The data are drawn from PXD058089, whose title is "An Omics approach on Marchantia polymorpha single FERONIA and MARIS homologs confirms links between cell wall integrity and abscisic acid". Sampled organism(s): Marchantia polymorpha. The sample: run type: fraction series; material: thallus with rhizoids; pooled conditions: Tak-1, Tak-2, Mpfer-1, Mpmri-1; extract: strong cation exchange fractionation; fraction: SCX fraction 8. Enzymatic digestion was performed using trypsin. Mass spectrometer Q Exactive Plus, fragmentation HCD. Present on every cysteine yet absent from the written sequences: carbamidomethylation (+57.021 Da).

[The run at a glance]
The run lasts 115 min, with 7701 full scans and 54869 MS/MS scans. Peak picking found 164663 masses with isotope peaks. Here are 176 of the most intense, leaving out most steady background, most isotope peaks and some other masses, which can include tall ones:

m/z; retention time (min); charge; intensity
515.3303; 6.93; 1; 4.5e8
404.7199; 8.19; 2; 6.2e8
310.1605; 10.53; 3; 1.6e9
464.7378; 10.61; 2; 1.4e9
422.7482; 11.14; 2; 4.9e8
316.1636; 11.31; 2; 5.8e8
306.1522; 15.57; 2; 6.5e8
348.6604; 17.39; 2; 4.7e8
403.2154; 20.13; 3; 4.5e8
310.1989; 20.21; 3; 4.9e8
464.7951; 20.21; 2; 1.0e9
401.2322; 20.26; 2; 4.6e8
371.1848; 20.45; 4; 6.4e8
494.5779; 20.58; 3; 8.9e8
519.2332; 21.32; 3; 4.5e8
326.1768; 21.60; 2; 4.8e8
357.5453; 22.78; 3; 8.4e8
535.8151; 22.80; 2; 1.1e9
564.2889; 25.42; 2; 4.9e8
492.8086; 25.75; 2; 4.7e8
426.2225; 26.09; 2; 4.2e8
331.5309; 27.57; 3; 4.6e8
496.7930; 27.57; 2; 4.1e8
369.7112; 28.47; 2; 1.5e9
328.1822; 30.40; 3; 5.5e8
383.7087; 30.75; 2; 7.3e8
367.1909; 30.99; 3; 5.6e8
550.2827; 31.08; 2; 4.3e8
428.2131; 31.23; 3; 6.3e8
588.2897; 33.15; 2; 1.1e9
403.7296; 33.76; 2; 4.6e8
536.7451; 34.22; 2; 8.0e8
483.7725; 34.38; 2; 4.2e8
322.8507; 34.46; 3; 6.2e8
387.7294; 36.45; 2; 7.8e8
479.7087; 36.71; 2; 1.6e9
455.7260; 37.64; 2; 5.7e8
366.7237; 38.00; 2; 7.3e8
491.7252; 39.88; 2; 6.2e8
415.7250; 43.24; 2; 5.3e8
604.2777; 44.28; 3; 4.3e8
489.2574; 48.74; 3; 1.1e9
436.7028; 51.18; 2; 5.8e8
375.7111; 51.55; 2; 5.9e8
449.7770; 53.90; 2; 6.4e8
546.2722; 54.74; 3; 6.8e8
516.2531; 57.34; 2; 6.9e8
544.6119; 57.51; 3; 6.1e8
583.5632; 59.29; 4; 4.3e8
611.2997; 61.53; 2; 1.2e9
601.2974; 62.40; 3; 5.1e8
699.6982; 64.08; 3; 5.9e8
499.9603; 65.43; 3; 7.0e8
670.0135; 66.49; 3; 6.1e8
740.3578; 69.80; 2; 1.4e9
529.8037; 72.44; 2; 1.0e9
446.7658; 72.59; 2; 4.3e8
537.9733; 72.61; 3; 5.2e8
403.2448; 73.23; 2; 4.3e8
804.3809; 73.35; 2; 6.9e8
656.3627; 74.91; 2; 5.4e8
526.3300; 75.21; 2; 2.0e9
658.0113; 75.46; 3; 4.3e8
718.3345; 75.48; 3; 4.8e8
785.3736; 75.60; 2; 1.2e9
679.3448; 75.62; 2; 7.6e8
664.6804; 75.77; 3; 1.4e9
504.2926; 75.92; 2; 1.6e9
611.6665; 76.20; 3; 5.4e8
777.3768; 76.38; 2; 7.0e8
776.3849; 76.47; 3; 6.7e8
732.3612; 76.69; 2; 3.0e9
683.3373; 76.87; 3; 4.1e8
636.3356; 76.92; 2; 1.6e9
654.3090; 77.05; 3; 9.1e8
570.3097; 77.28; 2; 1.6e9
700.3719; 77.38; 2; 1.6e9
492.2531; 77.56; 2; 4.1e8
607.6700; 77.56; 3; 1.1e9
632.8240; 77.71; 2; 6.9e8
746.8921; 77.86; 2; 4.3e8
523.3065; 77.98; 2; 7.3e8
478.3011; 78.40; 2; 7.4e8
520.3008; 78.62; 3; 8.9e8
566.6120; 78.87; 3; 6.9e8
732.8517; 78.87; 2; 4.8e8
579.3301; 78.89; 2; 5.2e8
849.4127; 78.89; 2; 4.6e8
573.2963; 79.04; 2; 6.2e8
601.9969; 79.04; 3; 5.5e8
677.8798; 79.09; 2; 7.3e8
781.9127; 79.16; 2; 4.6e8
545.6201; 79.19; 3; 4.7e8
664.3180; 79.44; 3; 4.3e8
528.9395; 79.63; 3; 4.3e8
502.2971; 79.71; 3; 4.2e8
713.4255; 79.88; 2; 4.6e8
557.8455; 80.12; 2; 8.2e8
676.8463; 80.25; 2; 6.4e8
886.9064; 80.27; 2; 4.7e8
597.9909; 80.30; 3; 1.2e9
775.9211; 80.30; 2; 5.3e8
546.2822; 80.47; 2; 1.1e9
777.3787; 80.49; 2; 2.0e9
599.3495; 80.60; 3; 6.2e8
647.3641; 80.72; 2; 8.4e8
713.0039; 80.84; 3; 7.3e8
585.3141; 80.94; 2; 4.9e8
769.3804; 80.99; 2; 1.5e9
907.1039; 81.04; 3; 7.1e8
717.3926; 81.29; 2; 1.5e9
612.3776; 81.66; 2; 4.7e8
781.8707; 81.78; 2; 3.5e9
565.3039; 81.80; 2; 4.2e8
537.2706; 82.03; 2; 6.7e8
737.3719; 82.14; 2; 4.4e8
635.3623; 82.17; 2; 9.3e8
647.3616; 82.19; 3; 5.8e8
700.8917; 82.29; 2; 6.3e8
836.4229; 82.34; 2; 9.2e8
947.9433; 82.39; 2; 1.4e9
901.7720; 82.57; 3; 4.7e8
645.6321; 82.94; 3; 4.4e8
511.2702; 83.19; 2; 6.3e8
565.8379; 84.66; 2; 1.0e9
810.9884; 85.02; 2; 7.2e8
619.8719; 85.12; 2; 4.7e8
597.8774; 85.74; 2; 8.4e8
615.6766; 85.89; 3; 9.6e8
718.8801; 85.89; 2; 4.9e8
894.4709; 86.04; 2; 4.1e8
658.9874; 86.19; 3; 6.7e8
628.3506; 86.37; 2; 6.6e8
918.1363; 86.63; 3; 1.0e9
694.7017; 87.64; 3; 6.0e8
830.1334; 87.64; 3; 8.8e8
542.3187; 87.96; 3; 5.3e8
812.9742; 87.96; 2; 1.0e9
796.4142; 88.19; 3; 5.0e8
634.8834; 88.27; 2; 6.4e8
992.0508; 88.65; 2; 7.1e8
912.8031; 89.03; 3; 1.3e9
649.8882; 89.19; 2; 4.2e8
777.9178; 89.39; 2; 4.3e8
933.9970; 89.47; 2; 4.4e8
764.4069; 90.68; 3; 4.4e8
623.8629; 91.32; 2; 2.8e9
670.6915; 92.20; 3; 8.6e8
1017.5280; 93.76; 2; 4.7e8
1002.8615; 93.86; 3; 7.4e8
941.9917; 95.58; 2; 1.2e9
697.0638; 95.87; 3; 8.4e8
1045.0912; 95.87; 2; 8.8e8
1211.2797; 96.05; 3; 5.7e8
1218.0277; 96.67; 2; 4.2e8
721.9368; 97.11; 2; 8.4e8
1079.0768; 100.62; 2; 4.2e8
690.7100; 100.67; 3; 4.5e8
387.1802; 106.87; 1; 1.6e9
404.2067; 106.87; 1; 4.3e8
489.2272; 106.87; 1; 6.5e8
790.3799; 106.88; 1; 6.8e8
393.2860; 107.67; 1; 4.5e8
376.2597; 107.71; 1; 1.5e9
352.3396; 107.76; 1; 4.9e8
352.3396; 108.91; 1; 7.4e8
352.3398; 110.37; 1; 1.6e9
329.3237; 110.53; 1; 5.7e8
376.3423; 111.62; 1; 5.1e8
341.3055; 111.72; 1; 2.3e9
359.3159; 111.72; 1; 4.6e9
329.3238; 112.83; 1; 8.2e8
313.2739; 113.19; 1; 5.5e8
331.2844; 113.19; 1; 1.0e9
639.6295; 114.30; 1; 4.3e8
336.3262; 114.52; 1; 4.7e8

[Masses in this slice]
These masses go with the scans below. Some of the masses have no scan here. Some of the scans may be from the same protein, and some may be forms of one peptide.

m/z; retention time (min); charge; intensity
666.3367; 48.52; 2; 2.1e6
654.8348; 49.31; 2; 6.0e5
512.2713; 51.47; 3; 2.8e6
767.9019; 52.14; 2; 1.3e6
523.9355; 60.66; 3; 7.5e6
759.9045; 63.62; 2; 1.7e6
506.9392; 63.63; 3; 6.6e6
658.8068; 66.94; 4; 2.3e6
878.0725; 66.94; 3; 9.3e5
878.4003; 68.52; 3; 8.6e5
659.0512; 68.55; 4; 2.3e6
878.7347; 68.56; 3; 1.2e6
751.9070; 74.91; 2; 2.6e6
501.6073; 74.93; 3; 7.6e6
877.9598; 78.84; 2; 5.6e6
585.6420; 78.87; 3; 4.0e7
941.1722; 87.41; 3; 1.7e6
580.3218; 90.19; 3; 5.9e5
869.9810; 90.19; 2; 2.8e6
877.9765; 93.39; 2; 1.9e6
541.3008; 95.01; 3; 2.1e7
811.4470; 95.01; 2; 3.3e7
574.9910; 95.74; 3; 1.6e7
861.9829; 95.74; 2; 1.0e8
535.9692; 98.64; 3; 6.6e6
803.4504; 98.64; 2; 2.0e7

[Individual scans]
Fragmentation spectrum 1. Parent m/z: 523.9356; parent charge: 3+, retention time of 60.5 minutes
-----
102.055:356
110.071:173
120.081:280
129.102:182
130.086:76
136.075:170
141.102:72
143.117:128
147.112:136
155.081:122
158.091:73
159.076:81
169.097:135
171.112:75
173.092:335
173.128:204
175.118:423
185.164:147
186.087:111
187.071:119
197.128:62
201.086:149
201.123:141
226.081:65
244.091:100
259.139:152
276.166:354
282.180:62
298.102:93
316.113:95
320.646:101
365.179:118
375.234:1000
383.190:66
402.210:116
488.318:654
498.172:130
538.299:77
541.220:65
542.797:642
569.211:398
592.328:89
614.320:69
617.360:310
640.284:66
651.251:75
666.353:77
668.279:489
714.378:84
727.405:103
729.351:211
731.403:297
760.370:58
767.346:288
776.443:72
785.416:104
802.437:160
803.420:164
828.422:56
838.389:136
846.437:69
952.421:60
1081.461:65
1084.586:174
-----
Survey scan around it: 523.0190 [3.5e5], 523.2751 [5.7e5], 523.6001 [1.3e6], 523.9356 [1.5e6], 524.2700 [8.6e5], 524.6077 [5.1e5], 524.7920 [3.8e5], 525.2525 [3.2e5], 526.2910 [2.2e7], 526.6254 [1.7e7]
Possible identities:
1) AEDAVPALHQSYLR (fairly high, 90%)
Protein: ADP-ribosylhydrolase ARH3 (Mp_3g13360, A0AAF6B0D9)
Fragment assignments: y1+ 175.118; y4+ 538.299; y5+ 666.353; y6+ 803.420; y6++ 402.210; y9+ 1084.586; y9++ 542.797; y10++ 592.328; b2+ 201.086; b3+ 316.113; y1-NH3+ 158.091; b3-H2O+ 298.102; a2+ 173.092; int PAL 282.180; int DAVP 383.190; immonium E 102.055; immonium H 110.071; immonium Y 136.075
Probable second peptide in the scan: NDMHAVVANELVTR (3+, m/z 523.60): y2+ 276.166; y3+ 375.234; y4+ 488.318; b4+ 498.172; b5+ 569.211; y5+ 617.360; b6+ 668.279; y6+ 731.403; b7+ 767.346; y7+ 802.437; b8+ 838.389; b9+ 952.421

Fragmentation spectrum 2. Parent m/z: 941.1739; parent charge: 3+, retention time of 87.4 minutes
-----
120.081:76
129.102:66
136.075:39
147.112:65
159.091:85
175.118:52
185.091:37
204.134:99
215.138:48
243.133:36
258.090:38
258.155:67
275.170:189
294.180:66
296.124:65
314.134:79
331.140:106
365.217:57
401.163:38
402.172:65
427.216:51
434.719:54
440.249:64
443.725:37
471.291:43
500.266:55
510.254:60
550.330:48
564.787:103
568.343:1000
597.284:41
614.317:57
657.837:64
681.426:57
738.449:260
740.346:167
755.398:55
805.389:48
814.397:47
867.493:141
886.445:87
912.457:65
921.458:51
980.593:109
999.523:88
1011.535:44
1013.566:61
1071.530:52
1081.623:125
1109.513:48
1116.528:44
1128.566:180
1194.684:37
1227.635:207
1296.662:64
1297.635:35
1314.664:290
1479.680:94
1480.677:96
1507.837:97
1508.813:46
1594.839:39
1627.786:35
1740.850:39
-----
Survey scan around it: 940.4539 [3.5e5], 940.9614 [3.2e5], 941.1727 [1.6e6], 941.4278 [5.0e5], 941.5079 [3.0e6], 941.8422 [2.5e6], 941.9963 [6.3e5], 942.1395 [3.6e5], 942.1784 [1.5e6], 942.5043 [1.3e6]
Possible identities:
1) RTPPTTTMLEVSPSEITLEGLPPVAGK (high, 99%)
Protein: Pentacotripeptide-repeat region of PRORP domain-containing protein (AXG93_154s1570, A0A176VJV0)
Fragment assignments: y1+ 147.112; y2+ 204.134; y3+ 275.170; y5+ 471.291; y6+ 568.343; y7+ 681.426; y8+ 738.449; y9+ 867.493; y11+ 1081.623; y15+ 1507.837; b2+ 258.155; b7+ 755.398; b8+ 886.445; b8++ 443.725; b9+ 999.523; b9++ 500.266; b10+ 1128.566; b10++ 564.787; b11+ 1227.635; b11++ 614.317; b12+ 1314.664; b12++ 657.837; b15+ 1627.786; b15++ 814.397; b17++ 921.458; y1-H2O+ 129.102; b8-H2O++ 434.719; b12-H2O+ 1296.662; b12-NH3+ 1297.635; b15-H2O++ 805.389; b17-H2O++ 912.457; int SP 185.091; int IT 215.138; int LE 243.133; int PPV 294.180; int PSE-H2O 296.124; int PSE 314.134; int GLPP 365.217; int SPSE 401.163; int PSEI 427.216

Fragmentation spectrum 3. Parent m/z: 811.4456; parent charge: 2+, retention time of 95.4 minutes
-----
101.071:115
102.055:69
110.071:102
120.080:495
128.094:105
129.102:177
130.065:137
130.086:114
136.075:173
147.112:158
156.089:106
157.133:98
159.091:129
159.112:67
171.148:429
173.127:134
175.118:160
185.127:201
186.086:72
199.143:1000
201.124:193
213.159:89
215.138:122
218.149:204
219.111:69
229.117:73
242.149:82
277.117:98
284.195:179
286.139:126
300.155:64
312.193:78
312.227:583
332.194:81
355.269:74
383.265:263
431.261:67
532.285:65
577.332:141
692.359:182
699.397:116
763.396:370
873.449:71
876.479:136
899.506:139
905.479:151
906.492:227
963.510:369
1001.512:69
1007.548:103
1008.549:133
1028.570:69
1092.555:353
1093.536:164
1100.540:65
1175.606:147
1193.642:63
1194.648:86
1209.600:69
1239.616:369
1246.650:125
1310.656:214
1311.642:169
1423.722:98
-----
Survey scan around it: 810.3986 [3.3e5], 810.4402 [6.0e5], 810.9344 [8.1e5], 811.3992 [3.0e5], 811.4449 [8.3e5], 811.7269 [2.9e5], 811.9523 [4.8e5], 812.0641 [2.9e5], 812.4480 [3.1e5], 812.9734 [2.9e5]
Possible identities:
1) VVLAFESIADM[Oxidation]LVAK (high, 99%)
Protein: NADP-dependent glyceraldehyde-3-phosphate dehydrogenase (AXG93_3128s1080, A0A176WFT8)
Fragment assignments: y1+ 147.112; y2+ 218.149; y5+ 577.332; y6+ 692.359; y7+ 763.396; y8+ 876.479; y9+ 963.510; y10+ 1092.555; y11+ 1239.616; y12+ 1310.656; b2+ 199.143; b3+ 312.227; b4+ 383.265; y1-H2O+ 129.102; y1-NH3+ 130.086; y2-NH3+ 201.124; y7-CH4SO+ 699.397; y12-CH4SO+ 1246.650; a2+ 171.148; a4+ 355.269; int LA-CO 157.133; int LA 185.127; int VL 213.159; int AF 219.111; int FE 277.117; int VLA 284.195; int IAD 300.155; int LAF 332.194; int VLAF 431.261; immonium E 102.055; immonium F 120.080

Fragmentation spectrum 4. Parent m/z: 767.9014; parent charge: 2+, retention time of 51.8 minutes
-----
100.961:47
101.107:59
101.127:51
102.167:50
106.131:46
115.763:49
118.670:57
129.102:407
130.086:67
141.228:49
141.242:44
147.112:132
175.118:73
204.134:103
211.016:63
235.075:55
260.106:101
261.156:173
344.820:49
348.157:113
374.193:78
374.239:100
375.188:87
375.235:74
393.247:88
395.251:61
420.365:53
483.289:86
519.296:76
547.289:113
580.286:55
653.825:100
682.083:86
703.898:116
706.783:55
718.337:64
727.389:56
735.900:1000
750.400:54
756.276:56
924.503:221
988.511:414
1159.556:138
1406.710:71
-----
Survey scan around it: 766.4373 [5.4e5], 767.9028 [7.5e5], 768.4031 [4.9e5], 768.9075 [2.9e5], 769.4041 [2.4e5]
Possible identities:
1) KASM[Oxidation]IPLQM[Oxidation]ELGGK (fairly high, 90%)
Protein: NADP-dependent glyceraldehyde-3-phosphate dehydrogenase (AXG93_3128s1080, A0A176WFT8)
Fragment assignments: y1+ 147.112; y2+ 204.134; y3+ 261.156; y4+ 374.239; y9+ 988.511; y13+ 1406.710; b5+ 547.289; y1-H2O+ 129.102; y1-NH3+ 130.086; b5-CH4SO+ 483.289; a1+ 101.107; a5+ 519.296; p-CH4SO++ 735.900; int SM[Oxidation]I 348.157

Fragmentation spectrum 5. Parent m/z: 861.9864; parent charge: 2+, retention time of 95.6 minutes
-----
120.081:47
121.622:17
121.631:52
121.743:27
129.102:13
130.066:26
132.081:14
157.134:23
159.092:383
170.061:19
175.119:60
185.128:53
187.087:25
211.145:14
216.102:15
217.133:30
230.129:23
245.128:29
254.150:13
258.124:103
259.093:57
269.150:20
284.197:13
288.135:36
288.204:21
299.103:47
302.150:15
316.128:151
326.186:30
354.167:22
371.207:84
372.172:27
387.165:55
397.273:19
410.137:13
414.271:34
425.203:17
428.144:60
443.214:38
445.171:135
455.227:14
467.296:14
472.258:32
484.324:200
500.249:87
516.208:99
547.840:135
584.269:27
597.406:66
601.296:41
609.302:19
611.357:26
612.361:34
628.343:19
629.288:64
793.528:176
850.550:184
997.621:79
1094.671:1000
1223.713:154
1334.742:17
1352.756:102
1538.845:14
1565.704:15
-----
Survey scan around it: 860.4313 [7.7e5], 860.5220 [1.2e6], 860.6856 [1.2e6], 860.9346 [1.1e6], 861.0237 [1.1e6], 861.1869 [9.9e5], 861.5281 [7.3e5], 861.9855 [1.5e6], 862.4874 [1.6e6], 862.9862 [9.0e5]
Possible identities:
1) IAWEEPFGPVLPVIR (high, 99%)
Protein: NADP-dependent glyceraldehyde-3-phosphate dehydrogenase (AXG93_3128s1080, A0A176WFT8)
Fragment assignments: y1+ 175.119; y2+ 288.204; y4+ 484.324; y5+ 597.406; y7+ 793.528; y8+ 850.550; y9+ 997.621; y10+ 1094.671; y10++ 547.840; y11+ 1223.713; y11++ 612.361; y12+ 1352.756; y13+ 1538.845; b2+ 185.128; b3+ 371.207; b4+ 500.249; b5+ 629.288; y4-NH3+ 467.296; y12-H2O+ 1334.742; a2+ 157.134; a4+ 472.258; a5+ 601.296; int LP 211.145; int PF-CO 217.133; int AW-CO 230.129; int PF 245.128; int GPV 254.150; int AW 258.124; int EE 259.093; int WE-CO 288.135; int PFG 302.150; int WE 316.128; int AWE 387.165; int WEE 445.171; int AWEE 516.208; int PFGPVL 611.357; immonium F 120.081; immonium W 159.092

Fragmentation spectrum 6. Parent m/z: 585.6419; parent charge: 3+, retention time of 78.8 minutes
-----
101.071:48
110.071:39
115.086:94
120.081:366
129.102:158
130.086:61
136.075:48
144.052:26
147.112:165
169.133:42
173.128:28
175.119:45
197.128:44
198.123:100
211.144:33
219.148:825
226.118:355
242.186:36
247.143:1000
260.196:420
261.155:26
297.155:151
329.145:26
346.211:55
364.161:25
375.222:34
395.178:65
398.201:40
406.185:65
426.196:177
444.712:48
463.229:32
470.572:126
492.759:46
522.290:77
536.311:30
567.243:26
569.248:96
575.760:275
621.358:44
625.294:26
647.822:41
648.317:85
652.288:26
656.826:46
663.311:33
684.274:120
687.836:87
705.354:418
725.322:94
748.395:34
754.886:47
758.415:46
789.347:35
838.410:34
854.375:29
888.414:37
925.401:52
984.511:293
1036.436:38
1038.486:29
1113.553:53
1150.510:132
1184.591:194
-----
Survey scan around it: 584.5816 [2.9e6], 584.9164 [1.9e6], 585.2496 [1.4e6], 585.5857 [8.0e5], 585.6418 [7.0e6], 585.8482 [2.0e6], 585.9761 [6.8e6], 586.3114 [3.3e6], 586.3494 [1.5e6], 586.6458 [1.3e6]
Possible identities:
1) VFVPQAEPEHVFDIK (high, 99%)
Protein: Pentacotripeptide-repeat region of PRORP domain-containing protein (AXG93_154s1570, A0A176VJV0)
Fragment assignments: y1+ 147.112; y2+ 260.196; y3+ 375.222; y4+ 522.290; y5+ 621.358; y6+ 758.415; y8+ 984.511; y8++ 492.759; y9+ 1113.553; y10+ 1184.591; y11++ 656.826; y12++ 705.354; y12+++ 470.572; y13++ 754.886; b2+ 247.143; b3+ 346.211; y1-H2O+ 129.102; y1-NH3+ 130.086; y2-H2O+ 242.186; y11-H2O++ 647.822; y11-NH3++ 648.317; a2+ 219.148; int VP-CO 169.133; int VP 197.128; int PQ-CO 198.123; int PQ 226.118; int PQA 297.155; int QAE 329.145; int PEH 364.161; int PQAE 426.196; int PEHV 463.229; int PQAEPE 652.288; int PEHVFD 725.322; immonium Q 101.071; immonium H 110.071; immonium F 120.081

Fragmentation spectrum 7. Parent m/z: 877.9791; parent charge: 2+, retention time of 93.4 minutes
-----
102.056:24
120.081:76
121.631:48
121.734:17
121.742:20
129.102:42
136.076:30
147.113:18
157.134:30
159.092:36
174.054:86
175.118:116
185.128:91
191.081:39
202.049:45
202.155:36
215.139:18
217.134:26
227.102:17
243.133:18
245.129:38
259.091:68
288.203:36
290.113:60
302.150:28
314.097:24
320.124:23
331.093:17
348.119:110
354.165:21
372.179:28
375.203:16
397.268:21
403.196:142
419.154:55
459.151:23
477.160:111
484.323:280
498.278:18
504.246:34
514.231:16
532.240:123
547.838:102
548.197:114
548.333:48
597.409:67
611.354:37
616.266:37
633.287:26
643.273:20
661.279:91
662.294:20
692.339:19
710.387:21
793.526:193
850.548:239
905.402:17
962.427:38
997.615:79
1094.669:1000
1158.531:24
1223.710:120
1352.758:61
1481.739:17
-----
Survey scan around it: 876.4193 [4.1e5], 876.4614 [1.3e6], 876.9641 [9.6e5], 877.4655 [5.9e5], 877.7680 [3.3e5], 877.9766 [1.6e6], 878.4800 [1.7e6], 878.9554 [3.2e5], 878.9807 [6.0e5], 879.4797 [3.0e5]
Relative to scan 5, the neutral mass is about 31.99 Da heavier. Shared peaks include that scan's y5+, y7+, y8+, y9+, y10+, y10++, y11+ and y12+. Shifted by that mass: that scan's b3+ to 403.196, b4+ to 532.240, b5+ to 661.279.
Possible identities:
1) IAW[Dioxidation]EEPFGPVLPVIR (fairly high, 90%)
Protein: NADP-dependent glyceraldehyde-3-phosphate dehydrogenase (AXG93_3128s1080, A0A176WFT8)
Fragment assignments: y1+ 175.118; y2+ 288.203; y4+ 484.323; y5+ 597.409; y7+ 793.526; y7++ 397.268; y8+ 850.548; y9+ 997.615; y10+ 1094.669; y10++ 547.838; y11+ 1223.710; y12+ 1352.758; b2+ 185.128; b3+ 403.196; b4+ 532.240; b5+ 661.279; b7+ 905.402; b8+ 962.427; b10+ 1158.531; b4-H2O+ 514.231; b5-H2O+ 643.273; a2+ 157.134; a3+ 375.203; a4+ 504.246; a5+ 633.287; int PF-CO 217.134; int EP 227.102; int PF 245.129; int EE 259.091; int AW[Dioxidation] 290.113; int PFG 302.150; int W[Dioxidation]E-CO 320.124; int W[Dioxidation]E 348.119; int AW[Dioxidation]E 419.154; int W[Dioxidation]EE-H2O 459.151; int W[Dioxidation]EE 477.160; int AW[Dioxidation]EE 548.197; int PFGPVL 611.354; immonium E 102.056; immonium F 120.081; immonium W 159.092

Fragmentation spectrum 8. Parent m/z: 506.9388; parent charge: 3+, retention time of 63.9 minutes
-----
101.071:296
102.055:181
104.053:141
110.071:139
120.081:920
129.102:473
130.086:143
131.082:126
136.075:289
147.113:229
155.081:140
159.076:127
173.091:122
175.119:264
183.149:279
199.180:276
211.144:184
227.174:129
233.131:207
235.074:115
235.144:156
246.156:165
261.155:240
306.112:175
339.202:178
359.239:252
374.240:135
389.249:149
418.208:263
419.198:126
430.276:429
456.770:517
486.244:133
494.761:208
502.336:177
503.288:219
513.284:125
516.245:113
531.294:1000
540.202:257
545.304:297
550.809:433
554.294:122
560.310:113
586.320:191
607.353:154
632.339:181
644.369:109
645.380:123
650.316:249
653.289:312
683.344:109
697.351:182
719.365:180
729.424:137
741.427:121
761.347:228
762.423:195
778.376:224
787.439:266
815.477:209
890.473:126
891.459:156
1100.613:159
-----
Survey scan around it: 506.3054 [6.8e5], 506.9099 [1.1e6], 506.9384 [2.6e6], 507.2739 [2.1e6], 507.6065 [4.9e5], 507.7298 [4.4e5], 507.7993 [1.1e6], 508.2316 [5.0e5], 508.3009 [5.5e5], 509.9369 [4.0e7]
Against scan 4, this peptide measures about 15.99 Da lighter. The peaks in common include scan 4's y1+, y3+ and y4+. Shifted by that mass: that scan's b5+ to 531.294.
Possible identities:
1) KASMIPLQM[Oxidation]ELGGK (high, 99%)
Protein: NADP-dependent glyceraldehyde-3-phosphate dehydrogenase (AXG93_3128s1080, A0A176WFT8)
Fragment assignments: y1+ 147.113; y3+ 261.155; y3++ 131.082; y4+ 374.240; y5+ 503.288; y6+ 650.316; y7+ 778.376; y8+ 891.459; y9++ 494.761; b4+ 418.208; b5+ 531.294; b7+ 741.427; y1-H2O+ 129.102; y1-NH3+ 130.086; y6-CH4SO+ 586.320; y7-NH3+ 761.347; y9-NH3++ 486.244; b5-H2O+ 513.284; int PLQ 339.202; immonium Q 101.071; immonium E 102.055; immonium M 104.053

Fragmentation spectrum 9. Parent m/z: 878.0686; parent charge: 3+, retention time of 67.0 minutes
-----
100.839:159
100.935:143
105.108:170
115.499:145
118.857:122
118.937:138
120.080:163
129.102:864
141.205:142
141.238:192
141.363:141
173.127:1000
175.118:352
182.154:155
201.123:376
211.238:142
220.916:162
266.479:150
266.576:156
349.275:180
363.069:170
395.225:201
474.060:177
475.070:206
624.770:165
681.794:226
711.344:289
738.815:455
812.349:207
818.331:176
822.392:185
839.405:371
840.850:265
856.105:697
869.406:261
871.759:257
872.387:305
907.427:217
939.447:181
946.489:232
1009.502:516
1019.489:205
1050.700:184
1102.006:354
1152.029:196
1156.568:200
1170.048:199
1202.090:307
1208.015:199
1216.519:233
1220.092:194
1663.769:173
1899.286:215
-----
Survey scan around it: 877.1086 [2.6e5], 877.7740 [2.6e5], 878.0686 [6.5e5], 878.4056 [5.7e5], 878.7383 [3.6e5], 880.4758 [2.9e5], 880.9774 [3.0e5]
Possible identities:
1) TVEEGIHHCNANNFGLQGCVFTK (fairly high, 90%)
Protein: NADP-dependent glyceraldehyde-3-phosphate dehydrogenase (AXG93_3128s1080, A0A176WFT8)
Fragment assignments: y3+ 395.225; y6+ 711.344; y7+ 839.405; y9+ 1009.502; y10+ 1156.568; y20++ 1152.029; b2+ 201.123; b11++ 624.770; b12++ 681.794; b13++ 738.815; b14++ 812.349; b15++ 840.850; y1-H2O+ 129.102; y21-NH3++ 1208.015; a2+ 173.127; p-NH3+++ 872.387; immonium F 120.080

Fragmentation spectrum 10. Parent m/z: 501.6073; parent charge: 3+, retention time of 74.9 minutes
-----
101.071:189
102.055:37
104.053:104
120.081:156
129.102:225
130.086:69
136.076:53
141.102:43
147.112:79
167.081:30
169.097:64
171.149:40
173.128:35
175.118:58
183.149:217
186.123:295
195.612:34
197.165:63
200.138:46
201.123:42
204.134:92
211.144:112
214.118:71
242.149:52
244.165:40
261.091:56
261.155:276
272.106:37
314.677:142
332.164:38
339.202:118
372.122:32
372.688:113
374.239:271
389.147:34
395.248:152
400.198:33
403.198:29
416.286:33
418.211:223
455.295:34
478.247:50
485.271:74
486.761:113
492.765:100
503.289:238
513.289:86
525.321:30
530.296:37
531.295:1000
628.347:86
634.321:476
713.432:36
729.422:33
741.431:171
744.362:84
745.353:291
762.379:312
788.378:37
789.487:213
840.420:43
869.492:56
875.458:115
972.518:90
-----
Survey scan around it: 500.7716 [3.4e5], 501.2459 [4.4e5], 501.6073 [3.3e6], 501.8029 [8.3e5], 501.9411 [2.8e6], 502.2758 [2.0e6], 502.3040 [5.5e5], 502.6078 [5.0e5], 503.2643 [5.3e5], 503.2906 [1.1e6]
Relative to scan 8, the neutral mass is about 15.99 Da lighter. The peaks in common include that scan's b4+, b5+, b7+, y1+, y3+ and y4+. Moved by the same mass, divided by the ion's charge: that scan's y6+ to 634.321, y7+ to 762.379, y8+ to 875.458, y9++ to 486.761.
Possible identities:
1) KASMIPLQMELGGK (high, 99%)
Protein: NADP-dependent glyceraldehyde-3-phosphate dehydrogenase (AXG93_3128s1080, A0A176WFT8)
Fragment assignments: y1+ 147.112; y2+ 204.134; y3+ 261.155; y4+ 374.239; y6+ 634.321; y7+ 762.379; y8+ 875.458; y9+ 972.518; y9++ 486.761; b2+ 200.138; b4+ 418.211; b5+ 531.295; b6+ 628.347; b6++ 314.677; b7+ 741.431; b8+ 869.492; y1-H2O+ 129.102; y1-NH3+ 130.086; y2-H2O+ 186.123; y5-H2O+ 485.271; y7-H2O+ 744.362; y7-NH3+ 745.353; y7-H2O++ 372.688; y9-NH3++ 478.247; b4-H2O+ 400.198; b5-H2O+ 513.289; a7+ 713.432; int IP-CO 183.149; int IP 211.144; int LQ 242.149; int ME 261.091; int SMI 332.164; int PLQ 339.202; int QME 389.147; int ASMI 403.198; immonium Q 101.071; immonium E 102.055; immonium M 104.053

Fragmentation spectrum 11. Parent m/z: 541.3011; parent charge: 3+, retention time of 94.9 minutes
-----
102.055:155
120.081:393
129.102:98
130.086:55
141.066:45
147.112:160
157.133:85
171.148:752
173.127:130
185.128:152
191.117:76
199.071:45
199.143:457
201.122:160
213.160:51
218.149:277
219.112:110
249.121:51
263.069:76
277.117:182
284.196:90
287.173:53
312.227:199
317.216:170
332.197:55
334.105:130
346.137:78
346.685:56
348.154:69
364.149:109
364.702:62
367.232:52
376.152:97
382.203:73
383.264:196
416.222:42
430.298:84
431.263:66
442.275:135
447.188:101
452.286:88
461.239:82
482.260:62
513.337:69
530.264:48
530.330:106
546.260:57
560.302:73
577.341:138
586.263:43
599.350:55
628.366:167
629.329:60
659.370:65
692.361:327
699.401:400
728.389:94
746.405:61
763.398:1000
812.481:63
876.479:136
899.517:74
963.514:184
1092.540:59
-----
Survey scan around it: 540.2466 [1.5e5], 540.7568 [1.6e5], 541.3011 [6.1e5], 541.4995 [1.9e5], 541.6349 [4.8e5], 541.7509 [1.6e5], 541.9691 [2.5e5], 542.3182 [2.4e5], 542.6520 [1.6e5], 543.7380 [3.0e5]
Same neutral mass as scan 3, in a different charge state. Recurring here: that scan's b3+, b4+, y1+, y2+, y6+, y7+, y8+ and y9+.
Possible identities:
1) VVLAFESIADM[Oxidation]LVAK (high, 99%)
Protein: NADP-dependent glyceraldehyde-3-phosphate dehydrogenase (AXG93_3128s1080, A0A176WFT8)
Fragment assignments: y1+ 147.112; y2+ 218.149; y3+ 317.216; y4+ 430.298; y6+ 692.361; y6++ 346.685; y7+ 763.398; y7++ 382.203; y8+ 876.479; y9+ 963.514; y9++ 482.260; b2+ 199.143; b3+ 312.227; b4+ 383.264; b5+ 530.330; b6+ 659.370; b7+ 746.405; y1-H2O+ 129.102; y1-NH3+ 130.086; y2-NH3+ 201.122; y5-CH4SO+ 513.337; y6-CH4SO+ 628.366; y7-CH4SO+ 699.401; y8-CH4SO+ 812.481; y9-CH4SO+ 899.517; b7-H2O+ 728.389; a2+ 171.148; int LA-CO 157.133; int LA 185.128; int AF-CO 191.117; int VL 213.160; int AF 219.112; int FE-CO 249.121; int DM[Oxidation] 263.069; int FE 277.117; int VLA 284.196; int LAF 332.197; int ADM[Oxidation] 334.105; int FES-H2O 346.137; int AFE 348.154; int FES 364.149; int DM[Oxidation]L 376.152; int VLAF 431.263; int IADM[Oxidation] 447.188; int LAFE 461.239; immonium E 102.055; immonium F 120.081

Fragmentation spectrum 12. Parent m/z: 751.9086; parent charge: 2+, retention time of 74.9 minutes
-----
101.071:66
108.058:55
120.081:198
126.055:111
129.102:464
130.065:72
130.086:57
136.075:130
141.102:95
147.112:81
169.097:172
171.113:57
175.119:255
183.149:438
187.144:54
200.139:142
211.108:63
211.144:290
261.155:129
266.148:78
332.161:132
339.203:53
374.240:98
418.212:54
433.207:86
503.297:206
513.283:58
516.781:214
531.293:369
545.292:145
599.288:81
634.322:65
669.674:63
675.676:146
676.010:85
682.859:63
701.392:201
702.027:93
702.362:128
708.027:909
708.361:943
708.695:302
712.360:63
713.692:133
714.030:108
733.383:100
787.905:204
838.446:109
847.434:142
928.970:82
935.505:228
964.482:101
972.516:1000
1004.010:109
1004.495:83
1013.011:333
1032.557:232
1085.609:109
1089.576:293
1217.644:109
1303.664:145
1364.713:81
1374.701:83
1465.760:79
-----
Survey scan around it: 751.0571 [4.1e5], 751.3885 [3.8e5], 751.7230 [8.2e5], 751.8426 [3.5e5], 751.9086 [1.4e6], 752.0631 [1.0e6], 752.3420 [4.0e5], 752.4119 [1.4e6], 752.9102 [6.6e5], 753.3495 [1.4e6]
The same neutral mass as scan 10, in a different charge state and at about the same time. Shared peaks include scan 10's b2+, b4+, b5+, y1+, y3+, y4+, y6+ and y9+.
Possible identities:
1) KASMIPLQMELGGK (high, 99%)
Protein: NADP-dependent glyceraldehyde-3-phosphate dehydrogenase (AXG93_3128s1080, A0A176WFT8)
Fragment assignments: y1+ 147.112; y3+ 261.155; y4+ 374.240; y6+ 634.322; y9+ 972.516; y10+ 1085.609; y12+ 1303.664; y13+ 1374.701; b2+ 200.139; b4+ 418.212; b5+ 531.293; y1-H2O+ 129.102; y1-NH3+ 130.086; b5-H2O+ 513.283; a5+ 503.297; int SMI 332.161; int PLQ 339.203; int PLQME 599.288; immonium Q 101.071

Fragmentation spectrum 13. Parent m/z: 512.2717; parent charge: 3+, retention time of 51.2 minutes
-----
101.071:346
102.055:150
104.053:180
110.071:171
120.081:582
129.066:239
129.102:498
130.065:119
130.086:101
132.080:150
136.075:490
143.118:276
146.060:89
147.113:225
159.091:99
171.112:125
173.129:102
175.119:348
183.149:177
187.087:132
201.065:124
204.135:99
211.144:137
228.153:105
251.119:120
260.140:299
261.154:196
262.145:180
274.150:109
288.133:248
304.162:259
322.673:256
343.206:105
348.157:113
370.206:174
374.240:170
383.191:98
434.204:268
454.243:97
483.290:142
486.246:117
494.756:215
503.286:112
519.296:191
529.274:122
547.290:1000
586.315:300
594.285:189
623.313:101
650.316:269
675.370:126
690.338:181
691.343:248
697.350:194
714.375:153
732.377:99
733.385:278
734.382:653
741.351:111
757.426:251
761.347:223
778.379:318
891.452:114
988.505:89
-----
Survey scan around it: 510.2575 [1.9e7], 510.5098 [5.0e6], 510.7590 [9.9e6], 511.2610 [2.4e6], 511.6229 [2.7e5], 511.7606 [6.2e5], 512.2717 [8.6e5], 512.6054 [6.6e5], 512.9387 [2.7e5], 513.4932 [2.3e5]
The same neutral mass as scan 4, at another charge. Recurring here: that scan's b5+, y1+, y2+, y3+, y4+ and y9+.
Possible identities:
1) KASM[Oxidation]IPLQM[Oxidation]ELGGK (high, 99%)
Protein: NADP-dependent glyceraldehyde-3-phosphate dehydrogenase (AXG93_3128s1080, A0A176WFT8)
Fragment assignments: y1+ 147.113; y2+ 204.135; y3+ 261.154; y4+ 374.240; y5+ 503.286; y6+ 650.316; y7+ 778.379; y8+ 891.452; y9+ 988.505; y9++ 494.756; b4+ 434.204; b5+ 547.290; b5++ 274.150; b6++ 322.673; b7+ 757.426; y1-H2O+ 129.102; y1-NH3+ 130.086; y5-NH3+ 486.246; y6-CH4SO+ 586.315; y7-CH4SO+ 714.375; y7-NH3+ 761.347; b5-CH4SO+ 483.290; b5-H2O+ 529.274; b7-H2O++ 370.206; a5+ 519.296; int SM[Oxidation]I 348.157; immonium Q 101.071; immonium E 102.055; immonium M 104.053

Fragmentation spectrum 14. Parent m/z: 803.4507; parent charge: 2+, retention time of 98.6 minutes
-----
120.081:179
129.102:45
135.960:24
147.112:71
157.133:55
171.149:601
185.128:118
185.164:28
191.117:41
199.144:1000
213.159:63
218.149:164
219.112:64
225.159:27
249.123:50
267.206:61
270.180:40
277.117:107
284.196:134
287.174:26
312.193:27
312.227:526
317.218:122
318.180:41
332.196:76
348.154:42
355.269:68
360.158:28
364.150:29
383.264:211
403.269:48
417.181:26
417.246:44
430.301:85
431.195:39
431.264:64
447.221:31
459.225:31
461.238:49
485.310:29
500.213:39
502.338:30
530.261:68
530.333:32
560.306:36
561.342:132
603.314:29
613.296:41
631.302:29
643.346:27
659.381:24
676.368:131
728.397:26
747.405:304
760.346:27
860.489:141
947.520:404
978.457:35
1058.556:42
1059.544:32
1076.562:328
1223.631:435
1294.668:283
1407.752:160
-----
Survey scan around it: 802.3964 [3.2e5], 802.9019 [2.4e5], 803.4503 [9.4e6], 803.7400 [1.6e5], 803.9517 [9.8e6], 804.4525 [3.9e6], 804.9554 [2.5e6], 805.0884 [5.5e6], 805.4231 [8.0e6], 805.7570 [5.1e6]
Relative to scan 3, this peptide measures about 15.99 Da lighter. Recurring here: that scan's b2+, b3+, b4+, y1+ and y2+. Shifted by that mass: that scan's y5+ to 561.342, y6+ to 676.368, y7+ to 747.405, y8+ to 860.489, y9+ to 947.520.
Possible identities:
1) VVLAFESIADMLVAK (high, 99%)
Protein: NADP-dependent glyceraldehyde-3-phosphate dehydrogenase (AXG93_3128s1080, A0A176WFT8)
Fragment assignments: y1+ 147.112; y2+ 218.149; y3+ 317.218; y4+ 430.301; y5+ 561.342; y6+ 676.368; y7+ 747.405; y8+ 860.489; y9+ 947.520; y10+ 1076.562; y11+ 1223.631; y12+ 1294.668; y13+ 1407.752; b2+ 199.144; b3+ 312.227; b4+ 383.264; b5+ 530.333; b6+ 659.381; y1-H2O+ 129.102; y10-H2O+ 1058.556; y10-NH3+ 1059.544; y11-H2O++ 603.314; b7-H2O+ 728.397; a2+ 171.149; a4+ 355.269; a5+ 502.338; int LA-CO 157.133; int LA 185.128; int VL-CO 185.164; int AF-CO 191.117; int VL 213.159; int AF 219.112; int FE-CO 249.123; int FE 277.117; int VLA 284.196; int LAF 332.196; int AFE 348.154; int DML 360.158; int FES 364.150; int IADM 431.195; int VLAF 431.264; int DMLV 459.225; int LAFE 461.238; immonium F 120.081

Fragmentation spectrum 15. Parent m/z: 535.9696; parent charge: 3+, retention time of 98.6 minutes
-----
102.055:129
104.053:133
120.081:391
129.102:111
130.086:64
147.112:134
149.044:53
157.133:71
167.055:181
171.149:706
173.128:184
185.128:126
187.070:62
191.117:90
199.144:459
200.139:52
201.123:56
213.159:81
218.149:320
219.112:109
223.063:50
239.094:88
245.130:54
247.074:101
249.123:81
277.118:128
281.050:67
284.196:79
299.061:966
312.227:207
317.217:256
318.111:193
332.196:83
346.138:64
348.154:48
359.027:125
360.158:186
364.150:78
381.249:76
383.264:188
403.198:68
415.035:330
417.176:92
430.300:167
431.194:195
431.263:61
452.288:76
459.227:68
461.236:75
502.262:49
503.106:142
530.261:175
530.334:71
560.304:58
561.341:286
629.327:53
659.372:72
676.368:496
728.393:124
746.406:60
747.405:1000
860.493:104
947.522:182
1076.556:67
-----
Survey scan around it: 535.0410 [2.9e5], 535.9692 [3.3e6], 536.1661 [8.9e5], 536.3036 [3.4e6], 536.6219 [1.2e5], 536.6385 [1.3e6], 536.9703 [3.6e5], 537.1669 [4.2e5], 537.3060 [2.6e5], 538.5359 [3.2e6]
The same neutral mass as scan 14, in a different charge state and at about the same time. The peaks in common include that scan's y3+, y4+, y5+, y6+, y7+, y8+, y9+ and y10+.
Possible identities:
1) VVLAFESIADMLVAK (high, 99%)
Protein: NADP-dependent glyceraldehyde-3-phosphate dehydrogenase (AXG93_3128s1080, A0A176WFT8)
Fragment assignments: y1+ 147.112; y2+ 218.149; y3+ 317.217; y4+ 430.300; y5+ 561.341; y6+ 676.368; y7+ 747.405; y8+ 860.493; y9+ 947.522; y10+ 1076.556; b2+ 199.144; b3+ 312.227; b4+ 383.264; b5+ 530.334; b6+ 659.372; b7+ 746.406; y1-H2O+ 129.102; y1-NH3+ 130.086; y2-H2O+ 200.139; y2-NH3+ 201.123; b7-H2O+ 728.393; a2+ 171.149; int LA-CO 157.133; int LA 185.128; int AD 187.070; int AF-CO 191.117; int VL 213.159; int AF 219.112; int ML 245.130; int DM 247.074; int FE-CO 249.123; int FE 277.118; int VLA 284.196; int ADM 318.111; int LAF 332.196; int FES-H2O 346.138; int AFE 348.154; int DML 360.158; int FES 364.150; int IADM 431.194; int VLAF 431.263; int DMLV 459.227; int LAFE 461.236; immonium E 102.055; immonium M 104.053; immonium F 120.081

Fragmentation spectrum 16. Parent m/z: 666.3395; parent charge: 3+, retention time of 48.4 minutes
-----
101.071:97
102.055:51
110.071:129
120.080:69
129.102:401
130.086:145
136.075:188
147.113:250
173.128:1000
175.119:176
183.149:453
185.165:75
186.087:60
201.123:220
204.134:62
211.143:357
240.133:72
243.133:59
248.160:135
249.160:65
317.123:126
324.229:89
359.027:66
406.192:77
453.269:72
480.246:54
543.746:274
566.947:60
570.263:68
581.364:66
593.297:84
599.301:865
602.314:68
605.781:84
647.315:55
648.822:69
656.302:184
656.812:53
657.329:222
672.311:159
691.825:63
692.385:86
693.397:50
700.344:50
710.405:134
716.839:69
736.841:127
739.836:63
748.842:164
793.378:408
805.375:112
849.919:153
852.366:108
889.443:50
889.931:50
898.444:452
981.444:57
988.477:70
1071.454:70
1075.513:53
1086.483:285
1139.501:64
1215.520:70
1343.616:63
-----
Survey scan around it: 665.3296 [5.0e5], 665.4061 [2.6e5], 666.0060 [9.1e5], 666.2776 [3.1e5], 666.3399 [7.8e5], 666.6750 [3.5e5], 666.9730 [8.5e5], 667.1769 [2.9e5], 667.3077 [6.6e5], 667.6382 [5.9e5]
Possible identities:
1) TVPLLEKEPHNEETMTK as its M+1 isotope (high, 99%)
Protein: ADP-ribosylhydrolase ARH3 (Mp_3g13360, A0AAF6B0D9)
Fragment assignments: y1+ 147.113; y2+ 248.160; y4+ 480.246; y7+ 852.366; y9+ 1086.483; y9++ 543.746; y10+ 1215.520; y11+ 1343.616; y11++ 672.311; y12++ 736.841; y13++ 793.378; y14++ 849.919; y14+++ 566.947; y15++ 898.444; y15+++ 599.301; b2+ 201.123; y1-H2O+ 129.102; y1-NH3+ 130.086; y15-H2O++ 889.443; y15-NH3++ 889.931; a2+ 173.128; int PL-CO 183.149; int PL 211.143; int LE 243.133; int PLL 324.229; int PLLE 453.269; int PLLEK 581.364; int PLLEKE 710.405; immonium E 102.055; immonium H 110.071

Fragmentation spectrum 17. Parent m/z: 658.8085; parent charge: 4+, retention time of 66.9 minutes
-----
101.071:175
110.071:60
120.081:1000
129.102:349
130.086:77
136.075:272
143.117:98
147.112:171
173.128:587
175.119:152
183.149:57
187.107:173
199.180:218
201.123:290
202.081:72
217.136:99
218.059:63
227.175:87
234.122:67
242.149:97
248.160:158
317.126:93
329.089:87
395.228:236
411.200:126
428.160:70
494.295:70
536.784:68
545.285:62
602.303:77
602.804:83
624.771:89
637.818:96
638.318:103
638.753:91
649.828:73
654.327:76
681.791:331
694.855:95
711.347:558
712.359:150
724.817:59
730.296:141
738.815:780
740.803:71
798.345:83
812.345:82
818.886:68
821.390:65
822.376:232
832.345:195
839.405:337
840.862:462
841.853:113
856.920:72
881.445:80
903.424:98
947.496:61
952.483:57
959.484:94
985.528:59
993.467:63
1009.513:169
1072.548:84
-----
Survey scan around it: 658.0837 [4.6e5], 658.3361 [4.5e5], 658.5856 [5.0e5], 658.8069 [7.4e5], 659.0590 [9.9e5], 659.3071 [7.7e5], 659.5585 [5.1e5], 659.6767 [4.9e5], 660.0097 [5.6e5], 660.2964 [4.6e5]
Same neutral mass as scan 9, at another charge and at about the same time. Recurring here: scan 9's b12++, b13++, b14++, b15++, y3+, y6+, y7+ and y9+.
Possible identities:
1) TVEEGIHHCNANNFGLQGCVFTK (high, 99%)
Protein: NADP-dependent glyceraldehyde-3-phosphate dehydrogenase (AXG93_3128s1080, A0A176WFT8)
Fragment assignments: y1+ 147.112; y2+ 248.160; y3+ 395.228; y4+ 494.295; y5+ 654.327; y6+ 711.347; y7+ 839.405; y8+ 952.483; y9+ 1009.513; b2+ 201.123; b8+ 903.424; b11++ 624.771; b12++ 681.791; b13++ 738.815; b14++ 812.345; b15++ 840.862; y1-H2O+ 129.102; y1-NH3+ 130.086; y7-H2O+ 821.390; y7-NH3+ 822.376; y7-H2O++ 411.200; b13-NH3++ 730.296; b15-NH3++ 832.345; a2+ 173.128; int GC 218.059; int LQ 242.149; int GCV 317.126; immonium Q 101.071; immonium H 110.071; immonium F 120.081

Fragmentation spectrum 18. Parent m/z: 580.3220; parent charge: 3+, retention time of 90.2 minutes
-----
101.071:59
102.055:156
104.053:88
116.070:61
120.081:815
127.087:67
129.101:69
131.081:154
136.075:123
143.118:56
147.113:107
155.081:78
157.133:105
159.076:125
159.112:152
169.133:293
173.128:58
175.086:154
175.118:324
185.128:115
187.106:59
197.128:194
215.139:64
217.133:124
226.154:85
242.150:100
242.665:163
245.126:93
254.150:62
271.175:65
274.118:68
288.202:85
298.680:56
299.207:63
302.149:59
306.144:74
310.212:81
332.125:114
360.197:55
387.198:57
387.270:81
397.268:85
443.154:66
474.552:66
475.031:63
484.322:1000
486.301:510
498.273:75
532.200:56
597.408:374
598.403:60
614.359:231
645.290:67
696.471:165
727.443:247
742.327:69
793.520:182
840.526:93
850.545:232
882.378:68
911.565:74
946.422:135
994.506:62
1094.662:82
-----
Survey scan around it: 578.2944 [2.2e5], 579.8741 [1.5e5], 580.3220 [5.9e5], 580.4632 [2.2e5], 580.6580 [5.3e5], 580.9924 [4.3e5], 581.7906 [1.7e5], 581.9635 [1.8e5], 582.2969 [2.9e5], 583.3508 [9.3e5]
Relative to scan 5, the neutral mass is about 15.99 Da heavier. Shared peaks include that scan's b2+, y1+, y2+, y4+, y5+, y7+, y8+ and y10+. Moved by the same mass: that scan's b3+ to 387.198, b5+ to 645.290.
Possible identities:
1) IAW[Oxidation]EEPFGPVLPVIR (fairly high, 90%)
Protein: NADP-dependent glyceraldehyde-3-phosphate dehydrogenase (AXG93_3128s1080, A0A176WFT8)
Fragment assignments: y1+ 175.118; y2+ 288.202; y3+ 387.270; y4+ 484.322; y4++ 242.665; y5+ 597.408; y5++ 299.207; y6+ 696.471; y7+ 793.520; y7++ 397.268; y8+ 850.545; y10+ 1094.662; b2+ 185.128; b3+ 387.198; b5+ 645.290; b6+ 742.327; b8+ 946.422; y2-NH3+ 271.175; a2+ 157.133; int GP-CO 127.087; int GP 155.081; int PV-CO 169.133; int PV 197.128; int PF-CO 217.133; int PF 245.126; int GPV 254.150; int AW[Oxidation] 274.118; int PFG 302.149; int PVL 310.212; int W[Oxidation]E 332.125; int AW[Oxidation]EE 532.200; immonium E 102.055; immonium F 120.081

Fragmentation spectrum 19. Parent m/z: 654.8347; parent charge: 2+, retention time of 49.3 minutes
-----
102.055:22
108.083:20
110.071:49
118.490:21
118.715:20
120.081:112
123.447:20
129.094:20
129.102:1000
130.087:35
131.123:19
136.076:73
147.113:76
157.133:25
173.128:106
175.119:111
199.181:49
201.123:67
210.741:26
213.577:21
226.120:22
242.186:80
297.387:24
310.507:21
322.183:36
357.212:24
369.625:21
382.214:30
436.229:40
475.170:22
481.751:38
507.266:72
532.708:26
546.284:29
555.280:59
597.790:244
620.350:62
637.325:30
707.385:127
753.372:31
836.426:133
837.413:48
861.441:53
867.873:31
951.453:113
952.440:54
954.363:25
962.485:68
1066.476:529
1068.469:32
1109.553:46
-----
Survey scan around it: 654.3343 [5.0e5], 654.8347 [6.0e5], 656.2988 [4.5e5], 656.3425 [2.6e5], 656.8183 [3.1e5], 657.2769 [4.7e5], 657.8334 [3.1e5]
Possible identities:
1) LKDDESLANFR as its M+1 isotope (high, 99%)
Protein: ADP-ribosylhydrolase ARH3 (Mp_3g13360, A0AAF6B0D9)
Fragment assignments: y1+ 175.119; y2+ 322.183; y3+ 436.229; y4+ 507.266; y5+ 620.350; y6+ 707.385; y7+ 836.426; y8+ 951.453; y9+ 1066.476; y10++ 597.790; b2+ 242.186; b3+ 357.212; int SL-CO 173.128; int SL 201.123; immonium E 102.055; immonium F 120.081

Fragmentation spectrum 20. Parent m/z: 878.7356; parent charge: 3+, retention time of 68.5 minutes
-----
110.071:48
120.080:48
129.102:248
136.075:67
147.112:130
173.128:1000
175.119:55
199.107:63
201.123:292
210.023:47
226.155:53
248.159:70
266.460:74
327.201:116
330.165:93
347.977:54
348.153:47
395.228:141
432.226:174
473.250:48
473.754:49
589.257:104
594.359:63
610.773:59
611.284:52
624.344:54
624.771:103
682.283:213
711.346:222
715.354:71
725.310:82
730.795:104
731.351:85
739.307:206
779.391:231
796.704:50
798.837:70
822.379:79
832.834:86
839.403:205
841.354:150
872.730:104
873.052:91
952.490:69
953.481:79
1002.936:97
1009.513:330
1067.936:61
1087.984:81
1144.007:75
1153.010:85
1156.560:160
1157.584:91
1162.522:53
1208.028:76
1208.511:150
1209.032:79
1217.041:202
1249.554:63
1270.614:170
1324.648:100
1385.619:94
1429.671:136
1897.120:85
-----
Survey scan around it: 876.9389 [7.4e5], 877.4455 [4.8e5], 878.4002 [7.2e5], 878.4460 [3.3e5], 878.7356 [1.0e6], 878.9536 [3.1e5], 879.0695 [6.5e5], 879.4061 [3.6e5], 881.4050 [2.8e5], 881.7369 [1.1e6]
Possible identities:
1) TVEEGIHHCNAN[Deamidated]NFGLQGCVFTK as its M+1 isotope (fairly high, 85%)
Protein: NADP-dependent glyceraldehyde-3-phosphate dehydrogenase (AXG93_3128s1080, A0A176WFT8)
Fragment assignments: y1+ 147.112; y2+ 248.159; y3+ 395.228; y6+ 711.346; y7+ 839.403; y8+ 952.490; y9+ 1009.513; y10+ 1156.560; y11+ 1270.614; y17++ 1002.936; y19++ 1087.984; y21++ 1217.041; b2+ 201.123; b3+ 330.165; b10++ 589.257; b11++ 624.771; b12++ 682.283; b13++ 739.307; b15++ 841.354; y1-H2O+ 129.102; y7-NH3+ 822.379; y20-NH3++ 1144.007; y21-H2O++ 1208.028; y21-NH3++ 1208.511; b13-NH3++ 730.795; b15-NH3++ 832.834; a2+ 173.128; p-NH3+++ 872.730; int NFGL 432.226; immonium H 110.071; immonium F 120.080

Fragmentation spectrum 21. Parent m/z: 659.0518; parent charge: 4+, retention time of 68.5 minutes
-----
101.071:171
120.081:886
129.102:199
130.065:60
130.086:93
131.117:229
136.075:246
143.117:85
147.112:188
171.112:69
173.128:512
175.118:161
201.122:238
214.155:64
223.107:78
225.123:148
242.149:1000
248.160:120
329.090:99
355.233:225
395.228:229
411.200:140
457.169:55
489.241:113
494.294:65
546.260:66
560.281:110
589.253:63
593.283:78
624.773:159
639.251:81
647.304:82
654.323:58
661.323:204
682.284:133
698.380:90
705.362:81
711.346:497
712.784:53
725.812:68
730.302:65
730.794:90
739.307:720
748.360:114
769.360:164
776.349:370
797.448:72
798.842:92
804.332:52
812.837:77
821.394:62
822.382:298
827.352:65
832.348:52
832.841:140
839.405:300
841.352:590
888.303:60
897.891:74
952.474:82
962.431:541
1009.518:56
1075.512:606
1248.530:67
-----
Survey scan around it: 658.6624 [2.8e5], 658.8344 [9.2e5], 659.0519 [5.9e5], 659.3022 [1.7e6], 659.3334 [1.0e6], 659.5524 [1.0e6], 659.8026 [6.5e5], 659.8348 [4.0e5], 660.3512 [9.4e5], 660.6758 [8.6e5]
Relative to scan 17, this peptide measures about 0.97 Da heavier. The peaks in common include that scan's y1+, y2+, y3+, y4+, y5+, y6+, y7+ and y9+. Shifted by that mass, divided by the ion's charge: scan 17's b12++ to 682.284, b13++ to 739.307, b14++ to 812.837, b15++ to 841.352.
Possible identities:
1) TVEEGIHHCNAN[Deamidated]NFGLQGCVFTK (fairly high, 85%)
2) TVEEGIHHCNANN[Deamidated]FGLQGCVFTK (very low, 10%)
The fragments leave the site open.
Protein: NADP-dependent glyceraldehyde-3-phosphate dehydrogenase (AXG93_3128s1080, A0A176WFT8)
Fragment assignments for the first candidate: y1+ 147.112; y2+ 248.160; y3+ 395.228; y4+ 494.294; y5+ 654.323; y6+ 711.346; y7+ 839.405; y9+ 1009.518; b2+ 201.122; b10++ 589.253; b11+ 1248.530; b11++ 624.773; b12++ 682.284; b13++ 739.307; b14++ 812.837; b15++ 841.352; b16++ 897.891; y1-H2O+ 129.102; y1-NH3+ 130.086; y7-H2O+ 821.394; y7-NH3+ 822.382; y7-H2O++ 411.200; b7-H2O+ 748.360; b13-H2O++ 730.302; b13-NH3++ 730.794; b14-NH3++ 804.332; b15-H2O++ 832.348; b15-NH3++ 832.841; a2+ 173.128; int GI-CO 143.117; int GI 171.112; int LQ-CO 214.155; int LQ 242.149; immonium Q 101.071; immonium F 120.081

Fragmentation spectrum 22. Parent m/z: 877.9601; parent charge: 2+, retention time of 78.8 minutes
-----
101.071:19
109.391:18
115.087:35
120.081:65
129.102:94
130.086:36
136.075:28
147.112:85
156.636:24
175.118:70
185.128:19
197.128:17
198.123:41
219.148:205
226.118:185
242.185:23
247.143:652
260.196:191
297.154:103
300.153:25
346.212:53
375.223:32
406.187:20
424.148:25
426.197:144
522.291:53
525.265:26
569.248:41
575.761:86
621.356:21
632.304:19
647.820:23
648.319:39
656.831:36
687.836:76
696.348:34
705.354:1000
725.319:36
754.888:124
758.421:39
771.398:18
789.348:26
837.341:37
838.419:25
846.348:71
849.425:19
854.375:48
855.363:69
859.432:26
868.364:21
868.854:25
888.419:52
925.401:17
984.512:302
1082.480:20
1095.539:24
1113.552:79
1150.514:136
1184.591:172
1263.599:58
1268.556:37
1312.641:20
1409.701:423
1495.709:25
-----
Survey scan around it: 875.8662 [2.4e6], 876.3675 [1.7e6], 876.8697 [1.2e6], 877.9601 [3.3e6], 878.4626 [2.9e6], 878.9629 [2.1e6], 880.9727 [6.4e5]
The same neutral mass as scan 6, at another charge and at about the same time. The peaks in common include that scan's y5+, y6+, y8+, y9+, y10+, y11++, y12++ and y13++.
Possible identities:
1) VFVPQAEPEHVFDIK (high, 99%)
Protein: Pentacotripeptide-repeat region of PRORP domain-containing protein (AXG93_154s1570, A0A176VJV0)
Fragment assignments: y1+ 147.112; y2+ 260.196; y3+ 375.223; y4+ 522.291; y5+ 621.356; y6+ 758.421; y8+ 984.512; y9+ 1113.552; y10+ 1184.591; y11+ 1312.641; y11++ 656.831; y12+ 1409.701; y12++ 705.354; y13++ 754.888; b2+ 247.143; b3+ 346.212; b7+ 771.398; b13+ 1495.709; y1-H2O+ 129.102; y1-NH3+ 130.086; y2-H2O+ 242.185; y9-H2O+ 1095.539; y11-H2O++ 647.820; y11-NH3++ 648.319; y12-H2O++ 696.348; a2+ 219.148; int VP 197.128; int PQ-CO 198.123; int PQ 226.118; int PQA 297.154; int PQAE 426.197; int PEHVFD 725.319; immonium Q 101.071; immonium F 120.081

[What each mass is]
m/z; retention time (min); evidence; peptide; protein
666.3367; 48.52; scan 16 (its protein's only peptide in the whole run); TVPLLEKEPHNEETMTK as its M+1 isotope; ADP-ribosylhydrolase ARH3 (A0AAF6B0D9) (rests on one peptide)
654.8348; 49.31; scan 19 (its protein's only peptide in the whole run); LKDDESLANFR as its M+1 isotope; ADP-ribosylhydrolase ARH3 (A0AAF6B0D9) (rests on one peptide)
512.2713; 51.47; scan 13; KASM[Oxidation]IPLQM[Oxidation]ELGGK; NADP-dependent glyceraldehyde-3-phosphate dehydrogenase (A0A176WFT8)
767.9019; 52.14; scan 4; KASM[Oxidation]IPLQM[Oxidation]ELGGK; NADP-dependent glyceraldehyde-3-phosphate dehydrogenase (A0A176WFT8)
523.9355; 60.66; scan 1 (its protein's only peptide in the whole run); AEDAVPALHQSYLR; ADP-ribosylhydrolase ARH3 (A0AAF6B0D9) (rests on one peptide)
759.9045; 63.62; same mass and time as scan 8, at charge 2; KASMIPLQM[Oxidation]ELGGK; NADP-dependent glyceraldehyde-3-phosphate dehydrogenase (A0A176WFT8)
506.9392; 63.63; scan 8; KASMIPLQM[Oxidation]ELGGK; NADP-dependent glyceraldehyde-3-phosphate dehydrogenase (A0A176WFT8)
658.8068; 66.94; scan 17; TVEEGIHHCNANNFGLQGCVFTK; NADP-dependent glyceraldehyde-3-phosphate dehydrogenase (A0A176WFT8)
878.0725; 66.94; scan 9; TVEEGIHHCNANNFGLQGCVFTK; NADP-dependent glyceraldehyde-3-phosphate dehydrogenase (A0A176WFT8)
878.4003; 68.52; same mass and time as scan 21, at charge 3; TVEEGIHHCNAN[Deamidated]NFGLQGCVFTK (site uncertain); NADP-dependent glyceraldehyde-3-phosphate dehydrogenase (A0A176WFT8)
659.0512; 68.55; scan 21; TVEEGIHHCNAN[Deamidated]NFGLQGCVFTK (site uncertain); NADP-dependent glyceraldehyde-3-phosphate dehydrogenase (A0A176WFT8)
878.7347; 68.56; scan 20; TVEEGIHHCNAN[Deamidated]NFGLQGCVFTK as its M+1 isotope; NADP-dependent glyceraldehyde-3-phosphate dehydrogenase (A0A176WFT8)
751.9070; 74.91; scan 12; KASMIPLQMELGGK; NADP-dependent glyceraldehyde-3-phosphate dehydrogenase (A0A176WFT8)
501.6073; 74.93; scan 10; KASMIPLQMELGGK; NADP-dependent glyceraldehyde-3-phosphate dehydrogenase (A0A176WFT8)
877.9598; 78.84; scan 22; VFVPQAEPEHVFDIK; Pentacotripeptide-repeat region of PRORP domain-containing protein (A0A176VJV0)
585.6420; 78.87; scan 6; VFVPQAEPEHVFDIK; Pentacotripeptide-repeat region of PRORP domain-containing protein (A0A176VJV0)
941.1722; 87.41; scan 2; RTPPTTTMLEVSPSEITLEGLPPVAGK; Pentacotripeptide-repeat region of PRORP domain-containing protein (A0A176VJV0)
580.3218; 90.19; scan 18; IAW[Oxidation]EEPFGPVLPVIR; NADP-dependent glyceraldehyde-3-phosphate dehydrogenase (A0A176WFT8)
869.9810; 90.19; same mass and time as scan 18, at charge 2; IAW[Oxidation]EEPFGPVLPVIR; NADP-dependent glyceraldehyde-3-phosphate dehydrogenase (A0A176WFT8)
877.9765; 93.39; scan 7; IAW[Dioxidation]EEPFGPVLPVIR; NADP-dependent glyceraldehyde-3-phosphate dehydrogenase (A0A176WFT8)
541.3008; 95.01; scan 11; VVLAFESIADM[Oxidation]LVAK; NADP-dependent glyceraldehyde-3-phosphate dehydrogenase (A0A176WFT8)
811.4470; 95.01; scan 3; VVLAFESIADM[Oxidation]LVAK; NADP-dependent glyceraldehyde-3-phosphate dehydrogenase (A0A176WFT8)
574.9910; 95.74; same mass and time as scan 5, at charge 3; IAWEEPFGPVLPVIR; NADP-dependent glyceraldehyde-3-phosphate dehydrogenase (A0A176WFT8)
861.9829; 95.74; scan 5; IAWEEPFGPVLPVIR; NADP-dependent glyceraldehyde-3-phosphate dehydrogenase (A0A176WFT8)
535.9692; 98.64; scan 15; VVLAFESIADMLVAK; NADP-dependent glyceraldehyde-3-phosphate dehydrogenase (A0A176WFT8)
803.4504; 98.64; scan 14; VVLAFESIADMLVAK; NADP-dependent glyceraldehyde-3-phosphate dehydrogenase (A0A176WFT8)

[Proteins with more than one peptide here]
- Scans 1, 16 and 19: 3 peptides of ADP-ribosylhydrolase ARH3 (Mp_3g13360, A0AAF6B0D9). These scans cover residues 160-184 and 318-334 of its 506 residues.
- Scans 2, 6 and 22: 2 peptides of Pentacotripeptide-repeat region of PRORP domain-containing protein (AXG93_154s1570, A0A176VJV0). These scans cover residues 75-89 and 97-123 of its 1087 residues.
- Scans 3, 4, 5, 7, 8, 9, 10, 11, 12, 13, 14, 15, 17, 18, 20 and 21: 4 peptides of NADP-dependent glyceraldehyde-3-phosphate dehydrogenase (AXG93_3128s1080, A0A176WFT8). These scans cover residues 255-268, 303-317, 387-401 and 404-426 of its 661 residues.